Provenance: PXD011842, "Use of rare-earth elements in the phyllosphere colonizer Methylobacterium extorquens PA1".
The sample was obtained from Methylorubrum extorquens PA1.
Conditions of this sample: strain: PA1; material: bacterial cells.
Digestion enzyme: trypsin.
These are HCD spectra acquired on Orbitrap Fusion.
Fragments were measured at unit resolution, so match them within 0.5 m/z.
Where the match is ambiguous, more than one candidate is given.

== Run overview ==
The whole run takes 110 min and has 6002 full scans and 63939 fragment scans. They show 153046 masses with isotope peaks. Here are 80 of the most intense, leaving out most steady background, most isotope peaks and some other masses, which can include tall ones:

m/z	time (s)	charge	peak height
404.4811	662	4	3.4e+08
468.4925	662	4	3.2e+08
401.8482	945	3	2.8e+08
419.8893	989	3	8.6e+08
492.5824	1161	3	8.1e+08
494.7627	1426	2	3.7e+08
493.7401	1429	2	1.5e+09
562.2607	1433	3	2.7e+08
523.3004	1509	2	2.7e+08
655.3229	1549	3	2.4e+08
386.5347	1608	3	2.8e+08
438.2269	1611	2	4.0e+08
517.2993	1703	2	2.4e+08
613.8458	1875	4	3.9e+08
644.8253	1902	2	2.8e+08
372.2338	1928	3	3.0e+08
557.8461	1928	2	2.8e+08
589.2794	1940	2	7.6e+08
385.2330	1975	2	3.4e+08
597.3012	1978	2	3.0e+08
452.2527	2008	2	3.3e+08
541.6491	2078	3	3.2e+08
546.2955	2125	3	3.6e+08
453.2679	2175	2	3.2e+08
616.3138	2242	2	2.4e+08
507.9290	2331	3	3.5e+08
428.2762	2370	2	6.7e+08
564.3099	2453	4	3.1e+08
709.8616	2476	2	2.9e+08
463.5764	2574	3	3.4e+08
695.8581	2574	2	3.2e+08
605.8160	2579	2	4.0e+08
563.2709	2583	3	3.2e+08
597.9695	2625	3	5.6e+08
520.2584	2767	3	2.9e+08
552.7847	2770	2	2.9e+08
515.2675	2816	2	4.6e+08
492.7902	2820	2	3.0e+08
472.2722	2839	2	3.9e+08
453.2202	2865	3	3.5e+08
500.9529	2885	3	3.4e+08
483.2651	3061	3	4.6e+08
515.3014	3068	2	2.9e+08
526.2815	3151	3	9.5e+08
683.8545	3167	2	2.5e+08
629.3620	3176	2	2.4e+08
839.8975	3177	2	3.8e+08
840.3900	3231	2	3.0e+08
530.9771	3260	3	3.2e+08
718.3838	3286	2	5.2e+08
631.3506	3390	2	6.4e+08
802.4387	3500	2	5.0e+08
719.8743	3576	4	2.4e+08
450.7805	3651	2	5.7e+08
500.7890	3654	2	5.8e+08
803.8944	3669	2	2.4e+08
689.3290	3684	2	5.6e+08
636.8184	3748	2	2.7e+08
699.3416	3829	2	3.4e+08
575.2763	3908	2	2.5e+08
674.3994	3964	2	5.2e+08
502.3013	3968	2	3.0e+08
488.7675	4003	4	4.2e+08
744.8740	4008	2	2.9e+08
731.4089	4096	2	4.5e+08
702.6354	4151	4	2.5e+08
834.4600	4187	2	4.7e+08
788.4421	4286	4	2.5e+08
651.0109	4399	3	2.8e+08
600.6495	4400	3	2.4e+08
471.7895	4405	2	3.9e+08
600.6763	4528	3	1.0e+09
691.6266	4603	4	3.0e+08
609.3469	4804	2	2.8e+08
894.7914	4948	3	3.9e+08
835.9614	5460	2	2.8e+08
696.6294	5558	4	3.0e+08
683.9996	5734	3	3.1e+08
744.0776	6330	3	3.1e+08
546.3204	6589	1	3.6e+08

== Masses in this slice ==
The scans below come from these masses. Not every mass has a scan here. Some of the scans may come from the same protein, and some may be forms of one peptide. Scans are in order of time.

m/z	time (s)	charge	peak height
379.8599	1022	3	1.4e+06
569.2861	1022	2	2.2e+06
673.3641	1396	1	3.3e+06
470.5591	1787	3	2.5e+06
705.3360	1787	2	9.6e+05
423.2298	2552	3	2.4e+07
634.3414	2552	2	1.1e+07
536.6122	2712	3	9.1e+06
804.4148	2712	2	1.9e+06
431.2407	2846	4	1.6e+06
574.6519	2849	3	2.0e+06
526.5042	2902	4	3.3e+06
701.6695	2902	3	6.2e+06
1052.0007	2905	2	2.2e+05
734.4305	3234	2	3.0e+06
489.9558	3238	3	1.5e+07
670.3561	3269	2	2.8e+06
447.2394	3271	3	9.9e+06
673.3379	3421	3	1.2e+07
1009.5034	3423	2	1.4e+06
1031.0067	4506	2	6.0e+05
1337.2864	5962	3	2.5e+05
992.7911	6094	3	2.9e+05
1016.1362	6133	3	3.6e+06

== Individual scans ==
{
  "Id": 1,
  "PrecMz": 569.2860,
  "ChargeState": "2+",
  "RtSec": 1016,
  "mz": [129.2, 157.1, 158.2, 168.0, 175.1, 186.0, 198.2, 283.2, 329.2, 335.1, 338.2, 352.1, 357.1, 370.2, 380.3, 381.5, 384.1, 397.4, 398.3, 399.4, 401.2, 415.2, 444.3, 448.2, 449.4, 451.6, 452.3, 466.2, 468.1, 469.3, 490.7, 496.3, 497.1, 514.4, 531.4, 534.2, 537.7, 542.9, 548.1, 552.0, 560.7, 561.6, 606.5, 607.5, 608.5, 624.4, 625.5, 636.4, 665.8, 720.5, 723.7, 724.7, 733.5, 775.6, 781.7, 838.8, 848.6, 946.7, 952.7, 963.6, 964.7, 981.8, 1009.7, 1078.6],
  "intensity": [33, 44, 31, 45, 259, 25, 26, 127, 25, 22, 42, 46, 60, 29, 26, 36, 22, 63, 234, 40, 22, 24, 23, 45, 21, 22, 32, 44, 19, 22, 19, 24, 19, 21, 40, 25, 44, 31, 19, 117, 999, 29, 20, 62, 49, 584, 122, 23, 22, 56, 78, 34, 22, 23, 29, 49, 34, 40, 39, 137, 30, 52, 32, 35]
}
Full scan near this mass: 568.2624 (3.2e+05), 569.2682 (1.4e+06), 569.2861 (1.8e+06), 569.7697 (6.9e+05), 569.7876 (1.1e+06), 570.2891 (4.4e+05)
Assignments:
175.1 → y1 +R
531.4 → y4 +LQD
444.3 → b4
607.5 → b5 +Y
720.5 → b6 +L
848.6 → b7 +Q
963.6 → b8 +D
514.4 → y4-NH3
946.7 → b8-NH3
129.2 → a1
329.2 → a3
560.7 → parent-H2O++
Interpretation: RAESYLQDR (near certain)

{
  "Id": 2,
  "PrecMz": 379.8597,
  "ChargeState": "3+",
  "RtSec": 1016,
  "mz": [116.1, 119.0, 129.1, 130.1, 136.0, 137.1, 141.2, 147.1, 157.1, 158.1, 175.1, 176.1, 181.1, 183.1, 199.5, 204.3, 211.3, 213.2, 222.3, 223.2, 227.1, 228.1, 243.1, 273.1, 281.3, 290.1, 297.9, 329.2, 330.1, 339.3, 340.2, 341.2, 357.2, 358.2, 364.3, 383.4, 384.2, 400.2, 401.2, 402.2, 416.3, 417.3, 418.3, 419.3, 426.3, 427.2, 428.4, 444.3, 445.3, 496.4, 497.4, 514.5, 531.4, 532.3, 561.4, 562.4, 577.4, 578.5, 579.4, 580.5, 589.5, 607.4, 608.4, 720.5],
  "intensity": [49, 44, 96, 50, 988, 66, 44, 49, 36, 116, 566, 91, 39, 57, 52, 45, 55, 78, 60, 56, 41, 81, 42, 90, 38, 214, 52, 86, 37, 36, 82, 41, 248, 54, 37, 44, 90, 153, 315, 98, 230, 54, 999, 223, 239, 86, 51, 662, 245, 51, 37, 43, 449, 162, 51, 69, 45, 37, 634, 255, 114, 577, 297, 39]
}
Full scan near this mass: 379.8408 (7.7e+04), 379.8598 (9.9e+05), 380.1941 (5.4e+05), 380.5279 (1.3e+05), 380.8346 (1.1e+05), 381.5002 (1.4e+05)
The same neutral mass as scan 1, in a different charge state and at about the same time. Shared peaks include scan 1's b4, b5, b6, y1 and y4.
Assignments:
175.1 → y1 +R
290.1 → y2 +D
418.3 → y3 +Q
531.4 → y4 +L
228.1 → b2 +RA
357.2 → b3 +E
444.3 → b4 +S
607.4 → b5 +Y
720.5 → b6 +L
158.1 → y1-NH3
273.1 → y2-NH3
400.2 → y3-H2O
340.2 → b3-NH3
426.3 → b4-H2O
129.1 → a1
329.2 → a3
136.0 → imm(Y)
358.2 → b3 13C
419.3 → y3 13C
427.2 → b4-H2O 13C
445.3 → b4 13C
532.3 → y4 13C
608.4 → b5 13C
Interpretation: RAESYLQDR (near certain)

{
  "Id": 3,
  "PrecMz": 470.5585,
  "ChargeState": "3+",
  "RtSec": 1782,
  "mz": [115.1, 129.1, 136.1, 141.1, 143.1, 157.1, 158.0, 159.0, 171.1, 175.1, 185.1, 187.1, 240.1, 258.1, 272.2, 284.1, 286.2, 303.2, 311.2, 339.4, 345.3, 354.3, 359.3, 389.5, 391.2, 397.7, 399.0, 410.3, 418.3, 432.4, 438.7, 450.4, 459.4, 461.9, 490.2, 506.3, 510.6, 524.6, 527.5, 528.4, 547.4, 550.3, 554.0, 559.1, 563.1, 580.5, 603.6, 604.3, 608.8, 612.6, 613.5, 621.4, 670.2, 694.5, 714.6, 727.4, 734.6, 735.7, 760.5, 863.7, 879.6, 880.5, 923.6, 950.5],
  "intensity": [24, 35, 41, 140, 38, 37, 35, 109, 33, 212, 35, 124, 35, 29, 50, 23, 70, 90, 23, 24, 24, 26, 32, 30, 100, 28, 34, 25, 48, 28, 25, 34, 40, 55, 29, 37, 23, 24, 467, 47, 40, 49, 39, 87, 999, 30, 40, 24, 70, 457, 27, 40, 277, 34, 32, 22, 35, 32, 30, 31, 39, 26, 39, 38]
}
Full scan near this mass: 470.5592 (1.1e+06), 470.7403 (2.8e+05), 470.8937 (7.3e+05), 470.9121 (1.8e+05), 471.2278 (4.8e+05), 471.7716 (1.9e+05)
Assignments:
175.1 → y1 +R
391.2 → y3 +TD
506.3 → y4 +D
621.4 → y5 +D
527.5 → y8++ +IYR
563.1 → y9++ +A
612.6 → y10++ +V
670.2 → y11++ +D
187.1 → b2 +AD
286.2 → b3 +V
604.3 → y5-NH3
159.0 → a2
136.1 → imm(Y)
Interpretation: ADVAIYRDDTDR (near certain)

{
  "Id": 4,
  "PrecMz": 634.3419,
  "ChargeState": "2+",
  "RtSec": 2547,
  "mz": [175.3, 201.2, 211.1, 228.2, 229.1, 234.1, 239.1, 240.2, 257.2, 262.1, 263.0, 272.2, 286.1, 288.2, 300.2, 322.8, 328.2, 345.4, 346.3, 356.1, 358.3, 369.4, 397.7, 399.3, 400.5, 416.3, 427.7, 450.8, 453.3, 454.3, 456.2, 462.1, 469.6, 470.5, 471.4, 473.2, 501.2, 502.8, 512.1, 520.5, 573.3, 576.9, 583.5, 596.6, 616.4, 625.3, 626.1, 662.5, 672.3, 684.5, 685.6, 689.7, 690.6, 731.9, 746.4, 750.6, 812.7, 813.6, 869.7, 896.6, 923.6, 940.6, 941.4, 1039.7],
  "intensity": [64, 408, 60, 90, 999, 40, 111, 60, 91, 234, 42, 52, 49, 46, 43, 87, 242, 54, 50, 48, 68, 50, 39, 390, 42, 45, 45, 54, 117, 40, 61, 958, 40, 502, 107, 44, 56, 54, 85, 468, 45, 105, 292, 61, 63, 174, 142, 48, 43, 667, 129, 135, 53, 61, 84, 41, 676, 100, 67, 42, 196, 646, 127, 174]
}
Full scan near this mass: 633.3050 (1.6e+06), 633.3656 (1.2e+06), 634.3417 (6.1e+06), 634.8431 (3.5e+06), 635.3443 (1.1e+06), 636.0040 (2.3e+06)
Assignments:
175.3 → y1 +R
262.1 → y2 +S
399.3 → y3 +H
470.5 → y4 +A
583.5 → y5 +L
684.5 → y6 +T
812.7 → y7 +Q
940.6 → y8 +Q
1039.7 → y9 +V
520.5 → y9++
576.9 → y10++ +L
229.1 → b2 +DL
328.2 → b3 +V
869.7 → b8
453.3 → y4-NH3
923.6 → y8-NH3
462.1 → y8-H2O++
211.1 → b2-H2O
201.2 → a2
300.2 → a3
625.3 → parent-H2O++
454.3 → y4-NH3 13C
471.4 → y4 13C
813.6 → y7 13C
Interpretation: DLVQQTLAHSR (near certain)

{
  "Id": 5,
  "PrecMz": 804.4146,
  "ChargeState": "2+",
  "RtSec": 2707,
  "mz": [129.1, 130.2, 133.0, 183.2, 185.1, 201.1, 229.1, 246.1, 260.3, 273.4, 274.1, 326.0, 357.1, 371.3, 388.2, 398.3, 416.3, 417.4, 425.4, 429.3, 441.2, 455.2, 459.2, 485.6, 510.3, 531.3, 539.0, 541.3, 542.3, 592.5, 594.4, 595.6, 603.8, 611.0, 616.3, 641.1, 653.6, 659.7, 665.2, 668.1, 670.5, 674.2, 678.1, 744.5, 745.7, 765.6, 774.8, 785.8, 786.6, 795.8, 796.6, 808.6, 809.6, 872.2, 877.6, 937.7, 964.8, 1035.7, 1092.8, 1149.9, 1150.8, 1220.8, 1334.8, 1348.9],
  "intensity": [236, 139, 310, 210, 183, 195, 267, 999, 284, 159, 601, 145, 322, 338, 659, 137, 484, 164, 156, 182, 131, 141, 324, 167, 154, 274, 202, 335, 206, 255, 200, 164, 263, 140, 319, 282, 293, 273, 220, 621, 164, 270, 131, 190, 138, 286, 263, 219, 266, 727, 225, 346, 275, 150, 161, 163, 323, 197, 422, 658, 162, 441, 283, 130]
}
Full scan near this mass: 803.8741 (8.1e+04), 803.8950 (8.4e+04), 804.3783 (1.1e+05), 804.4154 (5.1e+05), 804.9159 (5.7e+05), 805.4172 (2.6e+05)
Assignments:
260.3 → y2 +LK
416.3 → y4 +GV
531.3 → y5 +D
659.7 → y6 +K
877.6 → y8 +AF
964.8 → y9 +S
1035.7 → y10 +A
1092.8 → y11 +G
1149.9 → y12 +G
1220.8 → y13 +A
611.0 → y13++
1334.8 → y14 +N
668.1 → y14++
274.1 → b2 +C(cam)I
388.2 → b3 +N
459.2 → b4 +A
129.1 → y1-H2O
398.3 → y4-H2O
371.3 → b3-NH3
441.2 → b4-H2O
133.0 → a1
246.1 → a2
795.8 → parent-H2O++
417.4 → y4 13C
1150.8 → y12 13C
Interpretation: C(cam)INAGGASAFKDGVLK (near certain)

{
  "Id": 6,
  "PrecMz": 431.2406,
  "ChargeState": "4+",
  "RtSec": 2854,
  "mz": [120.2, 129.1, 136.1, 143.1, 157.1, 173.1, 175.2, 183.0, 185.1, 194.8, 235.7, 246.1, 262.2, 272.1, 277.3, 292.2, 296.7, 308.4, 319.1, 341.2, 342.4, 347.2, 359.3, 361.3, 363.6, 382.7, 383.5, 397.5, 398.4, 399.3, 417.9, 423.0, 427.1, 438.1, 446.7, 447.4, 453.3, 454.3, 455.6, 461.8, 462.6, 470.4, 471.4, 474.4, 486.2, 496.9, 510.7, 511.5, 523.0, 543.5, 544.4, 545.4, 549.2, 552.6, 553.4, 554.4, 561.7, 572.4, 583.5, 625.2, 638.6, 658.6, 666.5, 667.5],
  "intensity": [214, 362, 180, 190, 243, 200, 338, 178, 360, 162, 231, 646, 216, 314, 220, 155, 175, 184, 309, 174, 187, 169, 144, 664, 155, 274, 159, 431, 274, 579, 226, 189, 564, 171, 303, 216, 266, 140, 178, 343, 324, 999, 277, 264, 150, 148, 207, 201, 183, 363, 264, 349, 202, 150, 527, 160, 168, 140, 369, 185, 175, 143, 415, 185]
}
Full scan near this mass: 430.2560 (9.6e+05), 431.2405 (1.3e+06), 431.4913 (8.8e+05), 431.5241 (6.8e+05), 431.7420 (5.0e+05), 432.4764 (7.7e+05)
Against scan 4, the neutral mass is about 454.26 Da heavier. Shared peaks include that scan's y1, y2, y3, y4 and y5.
Assignments:
175.2 → y1 +R
262.2 → y2 +S
399.3 → y3 +H
470.4 → y4 +A
583.5 → y5 +L
342.4 → b6++
427.1 → parent-H2O++++
471.4 → y4 13C
Interpretation: QAVRDLVQQTLAHSR (near certain)

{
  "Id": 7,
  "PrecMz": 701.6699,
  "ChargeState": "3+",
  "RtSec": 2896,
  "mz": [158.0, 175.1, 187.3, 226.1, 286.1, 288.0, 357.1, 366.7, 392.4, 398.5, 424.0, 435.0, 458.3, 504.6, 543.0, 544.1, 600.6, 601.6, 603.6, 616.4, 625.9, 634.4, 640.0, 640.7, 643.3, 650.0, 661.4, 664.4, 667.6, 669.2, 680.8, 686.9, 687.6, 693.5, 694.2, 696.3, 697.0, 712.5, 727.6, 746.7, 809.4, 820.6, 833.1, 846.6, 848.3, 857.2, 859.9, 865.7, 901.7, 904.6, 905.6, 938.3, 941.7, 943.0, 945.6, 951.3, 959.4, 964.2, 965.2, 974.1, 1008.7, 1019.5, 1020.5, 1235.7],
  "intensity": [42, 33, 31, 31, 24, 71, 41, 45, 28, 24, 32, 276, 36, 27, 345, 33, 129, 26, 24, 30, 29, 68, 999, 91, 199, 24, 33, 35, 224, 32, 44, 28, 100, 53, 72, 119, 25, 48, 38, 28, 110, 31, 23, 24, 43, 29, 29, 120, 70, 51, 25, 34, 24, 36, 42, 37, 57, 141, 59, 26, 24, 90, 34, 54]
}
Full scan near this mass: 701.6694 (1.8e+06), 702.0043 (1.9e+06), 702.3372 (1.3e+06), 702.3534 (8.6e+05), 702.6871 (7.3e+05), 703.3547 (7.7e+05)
Against scan 3, this peptide measures about 693.33 Da heavier. Shared peaks include that scan's b2 and b3. Shifted by that mass, divided by the ion's charge: that scan's y10++ to 959.4 (y16++ here).
Assignments:
712.5 → y6
435.0 → y7++ +R
543.0 → y9++ +TD
600.6 → y10++ +D
959.4 → y16++
640.0 → y16+++
187.3 → b2 +AD
286.1 → b3 +V
904.6 → b8
1019.5 → b9 +D
1235.7 → b11 +TD
848.3 → b15++
687.6 → b12-H2O++
905.6 → b8 13C
1020.5 → b9 13C
Interpretation: ADVAIYRDDTDRTAMFSR (near certain)

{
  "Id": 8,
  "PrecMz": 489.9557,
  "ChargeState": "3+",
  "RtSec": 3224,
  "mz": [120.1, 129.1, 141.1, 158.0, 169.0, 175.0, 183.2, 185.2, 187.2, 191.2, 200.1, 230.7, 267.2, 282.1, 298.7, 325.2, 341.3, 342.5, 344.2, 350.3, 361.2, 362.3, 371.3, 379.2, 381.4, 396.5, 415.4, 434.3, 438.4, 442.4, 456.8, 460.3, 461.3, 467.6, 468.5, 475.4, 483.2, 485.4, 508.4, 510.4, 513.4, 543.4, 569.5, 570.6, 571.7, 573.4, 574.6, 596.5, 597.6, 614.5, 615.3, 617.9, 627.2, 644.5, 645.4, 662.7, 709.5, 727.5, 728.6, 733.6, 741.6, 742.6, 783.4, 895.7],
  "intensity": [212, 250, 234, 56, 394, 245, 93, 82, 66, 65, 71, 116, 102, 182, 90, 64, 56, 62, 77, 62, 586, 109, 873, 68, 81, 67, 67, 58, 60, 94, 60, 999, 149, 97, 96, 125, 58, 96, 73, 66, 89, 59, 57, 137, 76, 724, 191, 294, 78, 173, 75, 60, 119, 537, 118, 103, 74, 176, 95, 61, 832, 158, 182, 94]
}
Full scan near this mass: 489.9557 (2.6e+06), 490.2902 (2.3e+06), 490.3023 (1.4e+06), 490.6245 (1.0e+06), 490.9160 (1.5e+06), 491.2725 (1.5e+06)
Assignments:
361.2 → y3 +GER
460.3 → y4 +V
230.7 → y4++
573.4 → y5 +I
644.5 → y6 +A
741.6 → y7 +P
371.3 → y7++
570.6 → y11++
200.1 → b2 +AK
442.4 → b4 +EI
513.4 → b5 +A
614.5 → b6 +T
727.5 → b7 +L
895.7 → b9 +PA
183.2 → b2-NH3
709.5 → b7-H2O
485.4 → a5
362.3 → y3 13C
461.3 → y4 13C
574.6 → y5 13C
615.3 → b6 13C
645.4 → y6 13C
728.6 → b7 13C
742.6 → y7 13C
Interpretation: AKEIATLPAIVGER (near certain)

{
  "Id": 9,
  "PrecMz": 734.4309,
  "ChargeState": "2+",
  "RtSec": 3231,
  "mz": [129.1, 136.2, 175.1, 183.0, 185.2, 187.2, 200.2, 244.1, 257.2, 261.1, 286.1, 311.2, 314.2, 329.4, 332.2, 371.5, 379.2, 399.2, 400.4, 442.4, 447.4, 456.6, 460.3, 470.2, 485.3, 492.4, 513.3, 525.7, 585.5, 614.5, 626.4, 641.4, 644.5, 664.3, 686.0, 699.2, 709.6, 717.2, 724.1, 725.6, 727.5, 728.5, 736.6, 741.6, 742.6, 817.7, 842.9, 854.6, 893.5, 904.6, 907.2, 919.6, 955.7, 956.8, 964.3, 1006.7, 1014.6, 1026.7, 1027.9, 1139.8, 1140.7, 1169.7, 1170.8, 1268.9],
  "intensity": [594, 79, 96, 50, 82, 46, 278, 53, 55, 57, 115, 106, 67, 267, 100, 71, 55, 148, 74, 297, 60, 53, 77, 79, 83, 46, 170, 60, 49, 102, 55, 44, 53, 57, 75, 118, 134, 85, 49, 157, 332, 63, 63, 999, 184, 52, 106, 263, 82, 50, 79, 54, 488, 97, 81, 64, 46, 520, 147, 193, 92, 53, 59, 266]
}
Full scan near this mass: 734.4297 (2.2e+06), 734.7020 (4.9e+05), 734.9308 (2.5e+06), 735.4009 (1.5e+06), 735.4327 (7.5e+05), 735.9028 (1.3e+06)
Same neutral mass as scan 8, in a different charge state and at about the same time. Recurring here: that scan's b4, b5, b6, b7, y4, y6, y7 and y7++.
Assignments:
175.1 → y1 +R
460.3 → y4 +VGE
644.5 → y6 +AI
741.6 → y7 +P
371.5 → y7++
854.6 → y8 +L
955.7 → y9 +T
1026.7 → y10 +A
1139.8 → y11 +I
1268.9 → y12 +E
699.2 → y13++ +K
200.2 → b2 +AK
329.4 → b3 +E
442.4 → b4 +I
513.3 → b5 +A
614.5 → b6 +T
727.5 → b7 +L
311.2 → b3-H2O
709.6 → b7-H2O
485.3 → a5
725.6 → parent-H2O++
728.5 → b7 13C
742.6 → y7 13C
956.8 → y9 13C
1027.9 → y10 13C
1140.7 → y11 13C
Interpretation: AKEIATLPAIVGER (near certain)

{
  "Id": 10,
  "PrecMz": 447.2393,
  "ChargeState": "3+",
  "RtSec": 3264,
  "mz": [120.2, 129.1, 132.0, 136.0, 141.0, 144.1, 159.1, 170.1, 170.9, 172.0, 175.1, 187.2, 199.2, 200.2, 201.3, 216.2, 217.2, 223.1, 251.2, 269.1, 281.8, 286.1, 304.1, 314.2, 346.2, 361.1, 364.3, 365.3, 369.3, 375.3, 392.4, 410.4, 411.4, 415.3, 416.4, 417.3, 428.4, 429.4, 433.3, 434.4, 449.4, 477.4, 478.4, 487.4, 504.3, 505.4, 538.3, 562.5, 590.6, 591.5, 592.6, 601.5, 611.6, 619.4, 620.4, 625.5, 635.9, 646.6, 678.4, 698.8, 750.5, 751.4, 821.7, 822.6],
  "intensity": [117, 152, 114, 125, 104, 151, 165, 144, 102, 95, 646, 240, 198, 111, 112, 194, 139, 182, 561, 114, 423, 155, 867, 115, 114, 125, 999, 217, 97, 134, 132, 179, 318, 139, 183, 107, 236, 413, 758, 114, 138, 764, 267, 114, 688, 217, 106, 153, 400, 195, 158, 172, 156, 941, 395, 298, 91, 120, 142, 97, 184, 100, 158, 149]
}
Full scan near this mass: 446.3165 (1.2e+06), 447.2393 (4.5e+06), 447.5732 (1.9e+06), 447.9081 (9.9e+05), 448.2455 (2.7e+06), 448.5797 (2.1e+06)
Assignments:
175.1 → y1 +R
304.1 → y2 +E
433.3 → y3 +E
504.3 → y4 +A
619.4 → y5 +D
750.5 → y6 +M
364.3 → b3 +IIH
477.4 → b4 +L
590.6 → b5 +L
415.3 → y3-H2O
346.2 → b3-H2O
199.2 → a2
365.3 → b3 13C
434.4 → y3 13C
478.4 → b4 13C
505.4 → y4 13C
591.5 → b5 13C
620.4 → y5 13C
751.4 → y6 13C
Interpretation: IIHLLMDAEER (near certain)

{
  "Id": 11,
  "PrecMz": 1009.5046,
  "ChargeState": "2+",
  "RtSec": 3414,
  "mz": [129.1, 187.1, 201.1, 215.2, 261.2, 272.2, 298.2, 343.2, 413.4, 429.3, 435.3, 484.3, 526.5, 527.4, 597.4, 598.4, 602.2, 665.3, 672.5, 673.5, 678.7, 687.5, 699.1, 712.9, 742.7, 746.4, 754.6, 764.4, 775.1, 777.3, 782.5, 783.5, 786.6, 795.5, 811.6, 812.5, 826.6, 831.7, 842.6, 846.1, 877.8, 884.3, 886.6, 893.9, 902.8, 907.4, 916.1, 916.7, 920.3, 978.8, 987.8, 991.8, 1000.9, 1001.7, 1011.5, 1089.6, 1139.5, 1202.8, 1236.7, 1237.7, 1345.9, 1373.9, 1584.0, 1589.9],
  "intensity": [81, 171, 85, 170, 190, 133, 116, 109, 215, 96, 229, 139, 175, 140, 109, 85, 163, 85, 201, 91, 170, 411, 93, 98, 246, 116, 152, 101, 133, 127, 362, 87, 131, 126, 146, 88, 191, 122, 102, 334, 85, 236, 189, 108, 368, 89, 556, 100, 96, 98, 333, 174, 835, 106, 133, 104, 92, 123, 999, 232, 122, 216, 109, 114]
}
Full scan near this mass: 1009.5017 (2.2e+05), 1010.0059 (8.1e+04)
Assignments:
272.2 → y2 +PR
435.3 → y3 +Y
665.3 → y5 +TE
1139.5 → y10
1236.7 → y11 +P
687.5 → y12++ +H
1589.9 → y14 +TD
846.1 → y15++ +T
902.8 → y16++ +L
215.2 → b2 +TI
429.3 → b4 +LT
782.5 → b7 +TDH
1584.0 → b15
786.6 → y14-H2O++
764.4 → b7-H2O
1089.6 → b11-H2O
187.1 → a2
754.6 → a7
795.5 → y6-NH3 or y14++
1000.9 → parent-H2O++
783.5 → b7 13C
1237.7 → y11 13C
Interpretation: TILTTDHPNGGVFTEYPR (near certain)

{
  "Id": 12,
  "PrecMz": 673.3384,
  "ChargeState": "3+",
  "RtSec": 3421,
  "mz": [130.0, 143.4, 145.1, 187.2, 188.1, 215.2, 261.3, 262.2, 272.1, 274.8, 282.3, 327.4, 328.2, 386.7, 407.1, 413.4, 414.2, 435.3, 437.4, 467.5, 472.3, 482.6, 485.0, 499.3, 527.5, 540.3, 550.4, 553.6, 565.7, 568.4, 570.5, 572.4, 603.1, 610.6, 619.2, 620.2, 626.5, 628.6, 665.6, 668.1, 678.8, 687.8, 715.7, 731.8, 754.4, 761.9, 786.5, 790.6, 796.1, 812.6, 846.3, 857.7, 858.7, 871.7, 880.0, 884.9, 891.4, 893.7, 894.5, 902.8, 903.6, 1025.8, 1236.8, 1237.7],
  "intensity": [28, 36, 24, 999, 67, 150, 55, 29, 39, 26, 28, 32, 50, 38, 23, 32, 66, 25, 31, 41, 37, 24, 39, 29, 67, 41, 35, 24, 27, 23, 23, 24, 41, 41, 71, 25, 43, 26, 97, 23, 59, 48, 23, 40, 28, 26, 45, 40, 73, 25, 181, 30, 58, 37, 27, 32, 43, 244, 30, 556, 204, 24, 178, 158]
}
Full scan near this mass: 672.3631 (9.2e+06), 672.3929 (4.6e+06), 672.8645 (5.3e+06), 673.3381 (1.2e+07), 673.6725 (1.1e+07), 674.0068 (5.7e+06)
Same neutral mass as scan 11, at another charge and at about the same time. Recurring here: scan 11's b2, y3, y5, y11, y15++ and y16++.
Assignments:
435.3 → y3 +YPR
665.6 → y5 +TE
812.6 → y6 +F
1025.8 → y9 +GGV
570.5 → y10++ +N
1236.8 → y11 +P
619.2 → y11++
846.3 → y15++
902.8 → y16++ +L
215.2 → b2 +TI
328.2 → b3 +L
187.2 → a2
893.7 → y16-H2O++ or y7-H2O
1237.7 → y11 13C
Interpretation: TILTTDHPNGGVFTEYPR (near certain)

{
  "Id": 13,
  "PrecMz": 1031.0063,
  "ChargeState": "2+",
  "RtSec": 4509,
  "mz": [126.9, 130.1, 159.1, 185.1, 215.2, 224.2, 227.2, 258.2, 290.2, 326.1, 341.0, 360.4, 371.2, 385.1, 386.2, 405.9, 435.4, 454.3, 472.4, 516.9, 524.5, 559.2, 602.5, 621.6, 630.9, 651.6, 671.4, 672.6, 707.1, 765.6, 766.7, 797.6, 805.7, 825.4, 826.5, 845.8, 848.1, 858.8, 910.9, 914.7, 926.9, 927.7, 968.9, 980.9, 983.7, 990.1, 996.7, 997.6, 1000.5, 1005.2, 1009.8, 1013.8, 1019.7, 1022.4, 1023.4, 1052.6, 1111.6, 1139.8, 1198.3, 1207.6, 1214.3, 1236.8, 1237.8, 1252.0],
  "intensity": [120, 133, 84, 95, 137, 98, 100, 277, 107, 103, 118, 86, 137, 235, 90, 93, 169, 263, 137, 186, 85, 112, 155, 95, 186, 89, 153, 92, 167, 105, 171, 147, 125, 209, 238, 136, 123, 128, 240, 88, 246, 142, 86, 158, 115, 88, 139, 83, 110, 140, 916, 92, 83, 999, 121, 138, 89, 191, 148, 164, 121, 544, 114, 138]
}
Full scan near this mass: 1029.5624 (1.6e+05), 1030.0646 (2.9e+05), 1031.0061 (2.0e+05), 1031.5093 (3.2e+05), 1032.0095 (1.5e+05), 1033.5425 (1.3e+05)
Assignments:
435.4 → y3 +YPR
968.9 → y8
1139.8 → y10 +NG
1236.8 → y11 +P
258.2 → b2 +(carb)-TI
472.4 → b4 +LT
825.4 → b7 +TDH
454.3 → b4-H2O
1019.7 → b9-NH3
797.6 → a7
1022.4 → parent-H2O++
1237.8 → y11 13C
Interpretation: (carb)-TILTTDHPNGGVFTEYPR (toss-up)

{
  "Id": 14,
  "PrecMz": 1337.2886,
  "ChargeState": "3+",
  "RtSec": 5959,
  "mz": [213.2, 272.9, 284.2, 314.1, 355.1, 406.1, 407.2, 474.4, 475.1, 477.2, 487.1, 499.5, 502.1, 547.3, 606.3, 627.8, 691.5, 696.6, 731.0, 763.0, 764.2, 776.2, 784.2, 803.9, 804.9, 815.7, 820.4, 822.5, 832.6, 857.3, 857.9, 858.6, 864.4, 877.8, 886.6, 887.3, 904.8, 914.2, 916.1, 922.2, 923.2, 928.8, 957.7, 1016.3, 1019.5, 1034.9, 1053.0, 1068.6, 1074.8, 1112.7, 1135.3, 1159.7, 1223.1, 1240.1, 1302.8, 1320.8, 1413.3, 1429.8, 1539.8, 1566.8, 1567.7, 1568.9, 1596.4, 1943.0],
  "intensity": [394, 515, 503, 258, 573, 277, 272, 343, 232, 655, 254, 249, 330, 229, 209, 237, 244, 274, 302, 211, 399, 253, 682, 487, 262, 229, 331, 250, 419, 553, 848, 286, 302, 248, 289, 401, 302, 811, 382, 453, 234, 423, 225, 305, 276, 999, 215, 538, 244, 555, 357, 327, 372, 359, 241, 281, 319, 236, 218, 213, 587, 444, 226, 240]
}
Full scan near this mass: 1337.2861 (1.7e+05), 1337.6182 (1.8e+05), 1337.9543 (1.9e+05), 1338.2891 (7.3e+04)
Assignments:
406.1 → y3 +C(cam)RA
477.2 → y4 +A
691.5 → y6 +DV
820.4 → y7 +E
1068.6 → y9 +TF
1566.8 → y14
857.3 → y15++ +F
1034.9 → y19++
886.6 → b16++
922.2 → b17++ +A
Interpretation: AESYLQDRFGAGLDTFAVPDAAFPENTGTFEDVAC(cam)RA with an M+1 precursor (likely); AESYLQDRFGAGLDTFAVPDAAFPEN(deam)TGTFEDVAC(cam)RA (long shot)

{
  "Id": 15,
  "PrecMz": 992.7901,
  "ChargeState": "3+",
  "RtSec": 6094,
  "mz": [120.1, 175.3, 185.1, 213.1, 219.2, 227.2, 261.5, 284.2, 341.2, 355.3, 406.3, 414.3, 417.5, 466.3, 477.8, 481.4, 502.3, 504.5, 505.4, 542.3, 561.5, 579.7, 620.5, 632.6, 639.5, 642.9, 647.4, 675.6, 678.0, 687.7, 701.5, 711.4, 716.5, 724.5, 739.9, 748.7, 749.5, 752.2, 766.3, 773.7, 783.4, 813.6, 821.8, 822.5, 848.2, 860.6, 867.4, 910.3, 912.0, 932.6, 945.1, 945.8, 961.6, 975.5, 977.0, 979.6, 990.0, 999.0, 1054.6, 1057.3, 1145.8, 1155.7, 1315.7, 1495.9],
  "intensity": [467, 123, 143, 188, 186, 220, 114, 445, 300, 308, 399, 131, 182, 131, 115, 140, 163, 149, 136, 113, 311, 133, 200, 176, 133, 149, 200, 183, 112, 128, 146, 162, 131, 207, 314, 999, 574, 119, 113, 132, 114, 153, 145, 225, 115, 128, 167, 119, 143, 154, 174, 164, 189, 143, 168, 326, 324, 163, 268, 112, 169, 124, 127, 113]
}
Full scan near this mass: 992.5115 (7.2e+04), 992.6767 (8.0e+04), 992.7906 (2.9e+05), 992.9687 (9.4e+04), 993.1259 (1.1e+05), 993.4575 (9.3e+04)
Assignments:
175.3 → y1 +R
406.3 → y3 +AC(cam)
620.5 → y5 +DV
749.5 → y6 +E
1054.6 → y9 +GTF
1155.7 → y10 +T
748.7 → y13++ +PEN
821.8 → y14++ +F
999.0 → y18++
561.5 → b6
979.6 → b10
990.0 → b20++
961.6 → b19++ or b10-H2O
120.1 → imm(F)
Interpretation: FGAGLDTFAVPDAAFPENTGTFEDVAC(cam)R with an M+1 precursor (very likely)

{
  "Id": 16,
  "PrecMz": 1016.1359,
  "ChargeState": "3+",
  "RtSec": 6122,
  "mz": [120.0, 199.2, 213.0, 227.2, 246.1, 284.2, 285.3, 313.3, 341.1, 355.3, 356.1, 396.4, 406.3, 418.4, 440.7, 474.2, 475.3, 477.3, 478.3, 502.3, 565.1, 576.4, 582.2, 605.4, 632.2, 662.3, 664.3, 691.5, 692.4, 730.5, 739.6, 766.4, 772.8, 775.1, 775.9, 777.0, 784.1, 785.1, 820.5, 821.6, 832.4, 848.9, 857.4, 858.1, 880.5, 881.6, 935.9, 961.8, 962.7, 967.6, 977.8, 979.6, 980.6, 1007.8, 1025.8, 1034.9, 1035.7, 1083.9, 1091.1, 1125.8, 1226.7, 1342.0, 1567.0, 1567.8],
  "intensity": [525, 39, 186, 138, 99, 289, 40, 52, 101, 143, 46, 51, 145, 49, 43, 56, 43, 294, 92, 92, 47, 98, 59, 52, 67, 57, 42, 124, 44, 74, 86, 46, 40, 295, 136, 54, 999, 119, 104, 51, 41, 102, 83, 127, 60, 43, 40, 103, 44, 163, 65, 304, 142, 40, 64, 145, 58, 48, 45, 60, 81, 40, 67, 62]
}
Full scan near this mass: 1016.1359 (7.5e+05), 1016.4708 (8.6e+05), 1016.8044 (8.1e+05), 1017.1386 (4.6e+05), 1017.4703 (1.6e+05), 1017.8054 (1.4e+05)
Assignments:
246.1 → y2 +RA
406.3 → y3 +C(cam)
477.3 → y4 +A
576.4 → y5 +V
691.5 → y6 +D
820.5 → y7 +E
967.6 → y8 +F
1125.8 → y10 +GT
1226.7 → y11 +T
784.1 → y14++ +PEN
857.4 → y15++ +F
1034.9 → y19++
662.3 → b7
880.5 → b9 +FA
979.6 → b10 +V
961.8 → b19++
775.1 → y14-H2O++
418.4 → a5
120.0 → imm(F)
478.3 → y4 13C
692.4 → y6 13C
821.6 → y7 13C
881.6 → b9 13C
980.6 → b10 13C
Interpretation: FGAGLDTFAVPDAAFPENTGTFEDVAC(cam)RA (near certain)

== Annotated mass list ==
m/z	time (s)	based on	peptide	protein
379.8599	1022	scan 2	RAESYLQDR	Formylmethanofuran dehydrogenase subunit A (A0ABF7PFH0)
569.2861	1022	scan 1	RAESYLQDR	Formylmethanofuran dehydrogenase subunit A (A0ABF7PFH0)
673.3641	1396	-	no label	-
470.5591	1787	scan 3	ADVAIYRDDTDR	Formylmethanofuran dehydrogenase subunit A (A0ABF7PFH0)
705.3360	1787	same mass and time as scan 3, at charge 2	ADVAIYRDDTDR	Formylmethanofuran dehydrogenase subunit A (A0ABF7PFH0)
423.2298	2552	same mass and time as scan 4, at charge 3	DLVQQTLAHSR	Formylmethanofuran dehydrogenase subunit A (A0ABF7PFH0)
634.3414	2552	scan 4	DLVQQTLAHSR	Formylmethanofuran dehydrogenase subunit A (A0ABF7PFH0)
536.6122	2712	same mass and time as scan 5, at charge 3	C(cam)INAGGASAFKDGVLK	Formylmethanofuran dehydrogenase subunit A (A0ABF7PFH0)
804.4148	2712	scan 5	C(cam)INAGGASAFKDGVLK	Formylmethanofuran dehydrogenase subunit A (A0ABF7PFH0)
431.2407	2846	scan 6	QAVRDLVQQTLAHSR	Formylmethanofuran dehydrogenase subunit A (A0ABF7PFH0)
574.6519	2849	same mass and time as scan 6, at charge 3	QAVRDLVQQTLAHSR	Formylmethanofuran dehydrogenase subunit A (A0ABF7PFH0)
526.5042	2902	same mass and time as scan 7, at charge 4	ADVAIYRDDTDRTAMFSR	Formylmethanofuran dehydrogenase subunit A (A0ABF7PFH0)
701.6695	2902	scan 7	ADVAIYRDDTDRTAMFSR	Formylmethanofuran dehydrogenase subunit A (A0ABF7PFH0)
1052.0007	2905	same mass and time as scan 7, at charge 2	ADVAIYRDDTDRTAMFSR	Formylmethanofuran dehydrogenase subunit A (A0ABF7PFH0)
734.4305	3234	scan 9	AKEIATLPAIVGER	Formylmethanofuran dehydrogenase subunit A (A0ABF7PFH0)
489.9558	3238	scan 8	AKEIATLPAIVGER	Formylmethanofuran dehydrogenase subunit A (A0ABF7PFH0)
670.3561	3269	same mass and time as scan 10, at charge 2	IIHLLMDAEER	Formylmethanofuran dehydrogenase subunit A (A0ABF7PFH0)
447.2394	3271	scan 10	IIHLLMDAEER	Formylmethanofuran dehydrogenase subunit A (A0ABF7PFH0)
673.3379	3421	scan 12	TILTTDHPNGGVFTEYPR	Formylmethanofuran dehydrogenase subunit A (A0ABF7PFH0)
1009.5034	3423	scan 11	TILTTDHPNGGVFTEYPR	Formylmethanofuran dehydrogenase subunit A (A0ABF7PFH0)
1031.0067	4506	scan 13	(carb)-TILTTDHPNGGVFTEYPR (only a guess)	Formylmethanofuran dehydrogenase subunit A (A0ABF7PFH0), if the peptide is right
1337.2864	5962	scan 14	AESYLQDRFGAGLDTFAVPDAAFPENTGTFEDVAC(cam)RA with an M+1 precursor (uncertain)	Formylmethanofuran dehydrogenase subunit A (A0ABF7PFH0)
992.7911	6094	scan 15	FGAGLDTFAVPDAAFPENTGTFEDVAC(cam)R with an M+1 precursor	Formylmethanofuran dehydrogenase subunit A (A0ABF7PFH0)
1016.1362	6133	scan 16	FGAGLDTFAVPDAAFPENTGTFEDVAC(cam)RA	Formylmethanofuran dehydrogenase subunit A (A0ABF7PFH0)

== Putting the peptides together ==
- Scans 1, 2, 3, 4, 5, 6, 7, 8, 9, 10, 11, 12, 14, 15 and 16: 12 peptides of Formylmethanofuran dehydrogenase subunit A (Mext_1826, A0ABF7PFH0, Methylorubrum extorquens). These scans cover residues 157-171, 177-192, 372-414, 455-472 and 511-548 of its 548 residues. Scan 13 may belong here too.